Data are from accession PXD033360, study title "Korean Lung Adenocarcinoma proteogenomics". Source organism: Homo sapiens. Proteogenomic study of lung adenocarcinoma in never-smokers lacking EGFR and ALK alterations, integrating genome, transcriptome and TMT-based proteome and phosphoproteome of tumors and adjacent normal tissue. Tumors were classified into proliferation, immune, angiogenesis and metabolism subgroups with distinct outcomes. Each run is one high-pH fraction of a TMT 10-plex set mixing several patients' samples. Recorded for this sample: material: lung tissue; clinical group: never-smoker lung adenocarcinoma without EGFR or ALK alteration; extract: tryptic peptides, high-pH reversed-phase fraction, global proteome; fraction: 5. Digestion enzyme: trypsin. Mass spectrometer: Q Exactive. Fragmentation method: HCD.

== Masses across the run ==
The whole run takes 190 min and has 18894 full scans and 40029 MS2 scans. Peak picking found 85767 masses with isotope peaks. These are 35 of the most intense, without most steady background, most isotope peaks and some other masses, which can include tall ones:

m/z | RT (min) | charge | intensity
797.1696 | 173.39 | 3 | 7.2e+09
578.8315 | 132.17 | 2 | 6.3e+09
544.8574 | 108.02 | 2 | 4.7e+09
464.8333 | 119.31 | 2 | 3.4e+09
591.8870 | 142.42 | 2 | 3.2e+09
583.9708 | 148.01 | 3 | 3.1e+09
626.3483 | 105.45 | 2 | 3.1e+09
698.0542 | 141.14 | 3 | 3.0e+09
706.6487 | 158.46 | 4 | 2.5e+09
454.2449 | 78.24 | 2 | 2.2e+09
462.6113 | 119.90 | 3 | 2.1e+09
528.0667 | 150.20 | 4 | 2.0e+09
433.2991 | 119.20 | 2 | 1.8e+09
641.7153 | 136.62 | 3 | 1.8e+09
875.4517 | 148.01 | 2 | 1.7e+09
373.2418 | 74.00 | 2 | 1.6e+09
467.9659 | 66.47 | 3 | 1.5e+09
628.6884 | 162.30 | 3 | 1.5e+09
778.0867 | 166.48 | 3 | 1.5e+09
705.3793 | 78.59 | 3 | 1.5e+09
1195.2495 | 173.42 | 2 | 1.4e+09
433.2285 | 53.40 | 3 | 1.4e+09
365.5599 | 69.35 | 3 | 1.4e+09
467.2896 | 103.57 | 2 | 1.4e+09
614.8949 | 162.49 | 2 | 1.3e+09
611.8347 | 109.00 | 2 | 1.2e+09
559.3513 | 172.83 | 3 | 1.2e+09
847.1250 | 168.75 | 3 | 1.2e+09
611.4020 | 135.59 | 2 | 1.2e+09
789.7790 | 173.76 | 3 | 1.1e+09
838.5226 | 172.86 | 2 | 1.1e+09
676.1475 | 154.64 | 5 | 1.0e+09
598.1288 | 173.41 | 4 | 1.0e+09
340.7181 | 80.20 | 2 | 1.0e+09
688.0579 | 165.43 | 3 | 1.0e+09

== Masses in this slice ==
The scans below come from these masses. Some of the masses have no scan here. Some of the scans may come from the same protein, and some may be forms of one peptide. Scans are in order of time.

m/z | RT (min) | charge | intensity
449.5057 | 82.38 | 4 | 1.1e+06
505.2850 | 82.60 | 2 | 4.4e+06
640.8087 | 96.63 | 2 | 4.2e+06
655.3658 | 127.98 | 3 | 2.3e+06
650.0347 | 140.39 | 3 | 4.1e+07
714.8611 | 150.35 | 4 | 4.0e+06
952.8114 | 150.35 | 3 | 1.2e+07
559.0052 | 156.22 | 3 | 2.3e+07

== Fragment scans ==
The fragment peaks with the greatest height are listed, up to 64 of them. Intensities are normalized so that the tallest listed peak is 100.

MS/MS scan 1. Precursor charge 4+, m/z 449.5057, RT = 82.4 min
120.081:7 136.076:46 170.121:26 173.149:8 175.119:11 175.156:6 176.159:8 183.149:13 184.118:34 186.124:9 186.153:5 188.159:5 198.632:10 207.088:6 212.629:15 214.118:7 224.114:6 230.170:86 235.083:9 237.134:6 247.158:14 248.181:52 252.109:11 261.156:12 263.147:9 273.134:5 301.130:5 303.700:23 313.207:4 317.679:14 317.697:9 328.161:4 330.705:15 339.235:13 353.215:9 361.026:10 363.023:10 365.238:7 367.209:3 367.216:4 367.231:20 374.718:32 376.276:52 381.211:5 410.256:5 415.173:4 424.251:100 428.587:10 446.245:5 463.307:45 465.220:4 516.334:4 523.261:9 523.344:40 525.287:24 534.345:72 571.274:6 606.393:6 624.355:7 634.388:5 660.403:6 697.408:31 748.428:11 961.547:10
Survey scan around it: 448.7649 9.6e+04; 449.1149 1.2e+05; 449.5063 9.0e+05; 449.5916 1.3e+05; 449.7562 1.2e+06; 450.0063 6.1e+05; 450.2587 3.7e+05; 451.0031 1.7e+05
Suggested sequence: (+229.16)-HGPINVNHYASK(+229.16)
Probability correct: 0.99
Protein: Ninjurin-1 (NINJ1, Q92982)
Annotation: Imm-Y = 136.076, b1^2+ = 184.118, int(NV-CO) = 186.124, b2^2+ = 212.629, int(NV) = 214.118, int(NH-CO) = 224.114, intact tag = 230.170, int(NH) = 252.109, b3^2+ = 261.156, int(HY-CO) = 273.134, int(HY) = 301.130, b4^2+ = 317.697, int(NVN) = 328.161, a1 = 339.235, b1 = 367.231, b5^2+ = 374.718, y1 = 376.276, int(NHY) = 415.173, b2 = 424.251, y2 = 463.307, int(NVNH) = 465.220, y3-H2O = 516.334, y3 = 534.345, a4 = 606.393, b4 = 634.388, y4 = 697.408, b5 = 748.428, b7 = 961.547

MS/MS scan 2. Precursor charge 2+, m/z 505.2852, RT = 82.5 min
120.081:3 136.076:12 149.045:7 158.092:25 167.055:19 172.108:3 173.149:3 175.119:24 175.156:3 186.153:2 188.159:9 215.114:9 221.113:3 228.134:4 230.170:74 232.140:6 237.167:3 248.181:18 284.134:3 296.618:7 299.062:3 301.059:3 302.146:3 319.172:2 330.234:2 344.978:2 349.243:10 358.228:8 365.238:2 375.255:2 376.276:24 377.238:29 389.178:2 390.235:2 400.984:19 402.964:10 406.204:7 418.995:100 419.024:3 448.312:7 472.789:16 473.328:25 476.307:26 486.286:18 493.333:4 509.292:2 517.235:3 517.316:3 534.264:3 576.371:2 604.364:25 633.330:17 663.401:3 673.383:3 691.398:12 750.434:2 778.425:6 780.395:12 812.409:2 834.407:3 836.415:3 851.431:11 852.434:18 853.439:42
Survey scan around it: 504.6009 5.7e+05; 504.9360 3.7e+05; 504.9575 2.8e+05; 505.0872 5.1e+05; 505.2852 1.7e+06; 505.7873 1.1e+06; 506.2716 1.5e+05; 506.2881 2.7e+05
Suggested sequence: (+229.16)-FVQSSGR
Probability correct: 0.99
Protein: Centrosomal protein of 170 kDa (CEP170, Q5SW79)
Annotation: Imm-F = 120.081, y1-NH3 = 158.092, y1 = 175.119, y2-NH3 = 215.114, intact tag = 230.170, y2 = 232.140, y3-NH3 = 302.146, y3 = 319.172, a1 = 349.243, b1 = 377.238, y4-NH3 = 389.178, y4 = 406.204, a2 = 448.312, b2 = 476.307, y5-NH3 = 517.235, y5 = 534.264, a3 = 576.371, b3 = 604.364, y6 = 633.330, a4 = 663.401, b4-H2O = 673.383, b4 = 691.398, a5 = 750.434, b5 = 778.425

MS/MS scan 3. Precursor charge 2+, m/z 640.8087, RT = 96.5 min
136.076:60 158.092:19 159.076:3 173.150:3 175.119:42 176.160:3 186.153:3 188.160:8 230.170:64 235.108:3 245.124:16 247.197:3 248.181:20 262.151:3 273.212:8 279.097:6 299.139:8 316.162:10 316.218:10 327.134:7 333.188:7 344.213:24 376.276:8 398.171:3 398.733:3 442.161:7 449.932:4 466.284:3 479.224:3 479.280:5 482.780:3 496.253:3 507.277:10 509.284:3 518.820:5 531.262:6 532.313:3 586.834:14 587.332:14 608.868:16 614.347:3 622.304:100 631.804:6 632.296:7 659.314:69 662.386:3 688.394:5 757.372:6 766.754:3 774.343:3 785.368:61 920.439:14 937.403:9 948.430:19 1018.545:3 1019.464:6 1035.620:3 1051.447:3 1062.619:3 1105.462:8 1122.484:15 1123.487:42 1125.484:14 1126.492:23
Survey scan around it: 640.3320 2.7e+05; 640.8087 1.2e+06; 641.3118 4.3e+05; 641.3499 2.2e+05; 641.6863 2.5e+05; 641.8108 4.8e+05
Suggested sequence: (+229.16)-NYDYYASR
Probability correct: 0.99
Protein: 3'(2'),5'-bisphosphate nucleotidase 1 (BPNT1, O95861)
Annotation: Imm-Y = 136.076, y1-NH3 = 158.092, int(AS) = 159.076, y1 = 175.119, intact tag = 230.170, int(YA) = 235.108, y2-NH3 = 245.124, y2 = 262.151, int(YD) = 279.097, int(YY-CO) = 299.139, y3-NH3 = 316.162, a1 = 316.218, int(YY) = 327.134, y3 = 333.188, b1 = 344.213, int(YYA) = 398.171, int(YDY) = 442.161, y4-NH3 = 479.224, a2 = 479.280, y4 = 496.253, b2 = 507.277, b3 = 622.304, p-H2O^2+ = 631.804, p-NH3^2+ = 632.296, y5 = 659.314, a4 = 757.372, y6 = 774.343, b4 = 785.368, a5 = 920.439, y7 = 937.403, b5 = 948.430, b6 = 1019.464

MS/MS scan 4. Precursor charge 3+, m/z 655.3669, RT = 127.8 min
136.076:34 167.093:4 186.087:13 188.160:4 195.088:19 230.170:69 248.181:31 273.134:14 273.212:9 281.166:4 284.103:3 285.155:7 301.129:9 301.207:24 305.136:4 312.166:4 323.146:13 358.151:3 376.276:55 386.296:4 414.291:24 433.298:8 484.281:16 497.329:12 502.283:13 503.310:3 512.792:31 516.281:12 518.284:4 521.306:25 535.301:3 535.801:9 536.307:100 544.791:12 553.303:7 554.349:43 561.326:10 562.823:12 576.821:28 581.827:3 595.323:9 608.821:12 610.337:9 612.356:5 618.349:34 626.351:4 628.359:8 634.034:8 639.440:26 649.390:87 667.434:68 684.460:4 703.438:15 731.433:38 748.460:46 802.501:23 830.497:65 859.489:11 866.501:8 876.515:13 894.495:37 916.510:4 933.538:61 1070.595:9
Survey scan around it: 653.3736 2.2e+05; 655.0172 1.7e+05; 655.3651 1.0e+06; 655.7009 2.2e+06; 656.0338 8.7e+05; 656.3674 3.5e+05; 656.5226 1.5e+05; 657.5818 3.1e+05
Suggested sequence: (+229.16)-ALM(+15.99)GLYHGQVLC(+57.02)K(+229.16)
Probability correct: 0.99
Protein: Trifunctional enzyme subunit alpha, mitochondrial (HADHA, P40939)
Annotation: Imm-Y = 136.076, int(HG-CO) = 167.093, int(GQ) = 186.087, int(HG) = 195.088, intact tag = 230.170, int(YH-CO) = 273.134, a1 = 273.212, int(GQV) = 285.155, int(YH) = 301.129, b1 = 301.207, int(HGQ) = 323.146, int(YHG) = 358.151, y1 = 376.276, a2 = 386.296, b2 = 414.291, b3-CH4SO = 497.329, b7^2+ = 516.281, y7^2+ = 535.801, y2 = 536.307, b8^2+ = 544.791, b4-CH4SO = 554.349, b3 = 561.326, b9^2+ = 608.821, b4 = 618.349, p-CH4SO^3+ = 634.034, y3 = 649.390, b5-CH4SO = 667.434, a5 = 703.438, b5 = 731.433, y4 = 748.460, b6-CH4SO = 830.497, y5-NH3 = 859.489, a6 = 866.501, y5 = 876.515, b6 = 894.495, y6-NH3 = 916.510, y6 = 933.538, y7 = 1070.595

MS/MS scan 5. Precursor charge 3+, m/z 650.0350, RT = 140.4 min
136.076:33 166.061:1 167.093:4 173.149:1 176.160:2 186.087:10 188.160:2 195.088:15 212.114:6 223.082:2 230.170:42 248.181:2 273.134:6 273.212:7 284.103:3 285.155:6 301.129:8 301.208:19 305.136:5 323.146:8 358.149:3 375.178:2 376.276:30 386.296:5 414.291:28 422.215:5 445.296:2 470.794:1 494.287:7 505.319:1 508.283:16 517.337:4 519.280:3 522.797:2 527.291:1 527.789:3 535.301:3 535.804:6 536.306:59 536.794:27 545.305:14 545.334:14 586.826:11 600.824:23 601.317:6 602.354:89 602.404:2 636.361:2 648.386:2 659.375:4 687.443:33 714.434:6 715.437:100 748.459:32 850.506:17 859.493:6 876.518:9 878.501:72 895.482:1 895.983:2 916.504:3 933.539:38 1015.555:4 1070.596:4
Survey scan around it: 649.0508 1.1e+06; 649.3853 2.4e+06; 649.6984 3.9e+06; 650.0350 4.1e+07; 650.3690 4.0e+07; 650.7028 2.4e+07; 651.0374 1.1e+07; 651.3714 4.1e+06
Compared with scan 4, this peptide measures about 16.00 Da lighter. Recurring here: that scan's b2, y1, y2, y4, y5, y6, y7 and y7^2+. Shifted by that mass, divided by the ion's charge: scan 4's b3 to 545.334, b4 to 602.354, b5 to 715.437, b6 to 878.501, b7^2+ to 508.283.
Suggested sequence: (+229.16)-ALMGLYHGQVLC(+57.02)K(+229.16)
Probability correct: 0.99
Protein: Trifunctional enzyme subunit alpha, mitochondrial (HADHA, P40939)
Annotation: Imm-Y = 136.076, int(HG-CO) = 167.093, int(GQ) = 186.087, int(HG) = 195.088, intact tag = 230.170, int(YH-CO) = 273.134, a1 = 273.212, int(GQV) = 285.155, int(YH) = 301.129, b1 = 301.208, int(HGQ) = 323.146, int(YHG) = 358.149, y1 = 376.276, a2 = 386.296, b2 = 414.291, int(HGQV) = 422.215, b7^2+ = 508.283, a3 = 517.337, y2-NH3 = 519.280, y7-NH3^2+ = 527.291, b8-H2O^2+ = 527.789, y7^2+ = 535.804, y2 = 536.306, b8^2+ = 536.794, b3 = 545.334, b9^2+ = 600.824, b4 = 602.354, a5 = 687.443, b5 = 715.437, y4 = 748.459, a6 = 850.506, y5-NH3 = 859.493, y5 = 876.518, b6 = 878.501, y6-NH3 = 916.504, y6 = 933.539, b7 = 1015.555, y7 = 1070.596

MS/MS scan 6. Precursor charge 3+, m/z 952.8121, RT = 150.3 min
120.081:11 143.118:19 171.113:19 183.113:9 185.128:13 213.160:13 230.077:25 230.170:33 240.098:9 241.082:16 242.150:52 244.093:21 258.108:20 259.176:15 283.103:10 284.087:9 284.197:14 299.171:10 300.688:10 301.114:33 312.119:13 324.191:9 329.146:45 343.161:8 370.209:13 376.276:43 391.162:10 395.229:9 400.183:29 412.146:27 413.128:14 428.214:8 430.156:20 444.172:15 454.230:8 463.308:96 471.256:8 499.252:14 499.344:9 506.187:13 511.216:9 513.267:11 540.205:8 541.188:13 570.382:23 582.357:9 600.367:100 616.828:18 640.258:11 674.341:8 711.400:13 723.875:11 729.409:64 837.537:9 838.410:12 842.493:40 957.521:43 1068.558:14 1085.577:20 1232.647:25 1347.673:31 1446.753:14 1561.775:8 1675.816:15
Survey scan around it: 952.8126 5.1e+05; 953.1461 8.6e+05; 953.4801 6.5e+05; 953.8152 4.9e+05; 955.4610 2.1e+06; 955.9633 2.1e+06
Suggested sequence: AGLQEGDQVLAVNDVDFQDIEHSK(+229.16)
Probability correct: 0.99
Protein: PDZ domain-containing protein 11 (PDZD11, Q5EBL8)
Annotation: Imm-F = 120.081, int(GL-CO) = 143.118, int(GL) = 171.113, int(LA) = 185.128, int(VL) = 213.160, int(ND) = 230.077, intact tag = 230.170, int(QE-H2O) = 240.098, b3 = 242.150, int(DQ) = 244.093, int(QE) = 258.108, int(VLA) = 284.197, int(GLQ) = 299.171, y3^2+ = 300.688, int(GDQ) = 301.114, int(VND) = 329.146, int(DQV) = 343.161, b4 = 370.209, y1 = 376.276, int(DFQ) = 391.162, int(GDQV) = 400.183, int(GLQE) = 428.214, int(QEGD) = 430.156, int(NDVD) = 444.172, y2 = 463.308, a5 = 471.256, b5 = 499.252, int(DFQD) = 506.187, y3-H2O = 582.357, y3 = 600.367, y8^2+ = 616.828, y9^2+ = 674.341, y4-H2O = 711.400, y10^2+ = 723.875, y4 = 729.409, y12^2+ = 838.410, y5 = 842.493, y6 = 957.521, y7-NH3 = 1068.558, y7 = 1085.577, y8 = 1232.647, y9 = 1347.673, y10 = 1446.753, y11 = 1561.775, y12 = 1675.816

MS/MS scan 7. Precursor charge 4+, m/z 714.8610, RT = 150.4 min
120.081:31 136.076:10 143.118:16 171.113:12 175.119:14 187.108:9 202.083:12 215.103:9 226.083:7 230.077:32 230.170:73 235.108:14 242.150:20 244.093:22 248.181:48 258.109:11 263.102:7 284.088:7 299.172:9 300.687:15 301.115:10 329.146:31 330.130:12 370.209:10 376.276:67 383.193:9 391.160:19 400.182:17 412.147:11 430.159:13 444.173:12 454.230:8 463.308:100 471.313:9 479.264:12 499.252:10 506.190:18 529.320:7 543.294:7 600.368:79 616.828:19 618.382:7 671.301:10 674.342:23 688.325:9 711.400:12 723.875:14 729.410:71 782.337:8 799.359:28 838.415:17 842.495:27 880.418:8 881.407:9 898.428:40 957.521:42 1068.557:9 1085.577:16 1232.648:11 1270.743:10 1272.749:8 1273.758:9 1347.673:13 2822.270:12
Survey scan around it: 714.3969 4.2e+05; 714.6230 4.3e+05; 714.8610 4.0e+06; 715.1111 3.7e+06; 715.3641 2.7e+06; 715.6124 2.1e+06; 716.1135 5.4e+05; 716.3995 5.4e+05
Same neutral mass as scan 6, at another charge and at about the same time. Recurring here: scan 6's y6, y7, y8, y8^2+, y9, y9^2+, y10^2+ and y12^2+.
Suggested sequence: AGLQEGDQVLAVNDVDFQDIEHSK(+229.16)
Probability correct: 0.99
Protein: PDZ domain-containing protein 11 (PDZD11, Q5EBL8)
Annotation: Imm-F = 120.081, int(GL-CO) = 143.118, int(GL) = 171.113, int(DV-CO) = 187.108, int(ND-CO) = 202.083, int(DV) = 215.103, int(ND) = 230.077, intact tag = 230.170, int(DF-CO) = 235.108, b3 = 242.150, int(DQ) = 244.093, int(QE) = 258.109, int(DF) = 263.102, int(GLQ) = 299.172, y3^2+ = 300.687, int(GDQ) = 301.115, int(VND) = 329.146, int(DVD) = 330.130, b4 = 370.209, y1 = 376.276, int(DFQ) = 391.160, int(GDQV) = 400.182, int(QEGD) = 430.159, int(NDVD) = 444.173, y2 = 463.308, y6^2+ = 479.264, b5 = 499.252, int(DFQD) = 506.190, y7^2+ = 543.294, y3 = 600.368, y8^2+ = 616.828, b7 = 671.301, y9^2+ = 674.342, y4-H2O = 711.400, y10^2+ = 723.875, y4 = 729.410, b8-NH3 = 782.337, b8 = 799.359, y12^2+ = 838.415, y5 = 842.495, b9-H2O = 880.418, b9-NH3 = 881.407, b9 = 898.428, y6 = 957.521, y7-NH3 = 1068.557, y7 = 1085.577, y8 = 1232.648, y9 = 1347.673

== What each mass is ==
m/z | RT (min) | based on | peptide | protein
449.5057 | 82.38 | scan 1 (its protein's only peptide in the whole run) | (+229.16)-HGPINVNHYASK(+229.16) | NINJ1 (rests on one peptide)
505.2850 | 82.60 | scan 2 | (+229.16)-FVQSSGR | CEP170
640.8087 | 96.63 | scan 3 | (+229.16)-NYDYYASR | BPNT1
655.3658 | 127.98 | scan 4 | (+229.16)-ALM(+15.99)GLYHGQVLC(+57.02)K(+229.16) | HADHA
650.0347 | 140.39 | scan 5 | (+229.16)-ALMGLYHGQVLC(+57.02)K(+229.16) | HADHA
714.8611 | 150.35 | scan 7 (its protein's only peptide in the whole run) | AGLQEGDQVLAVNDVDFQDIEHSK(+229.16) | PDZD11 (rests on one peptide)
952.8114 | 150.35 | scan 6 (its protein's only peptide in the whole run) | AGLQEGDQVLAVNDVDFQDIEHSK(+229.16) | PDZD11 (rests on one peptide)
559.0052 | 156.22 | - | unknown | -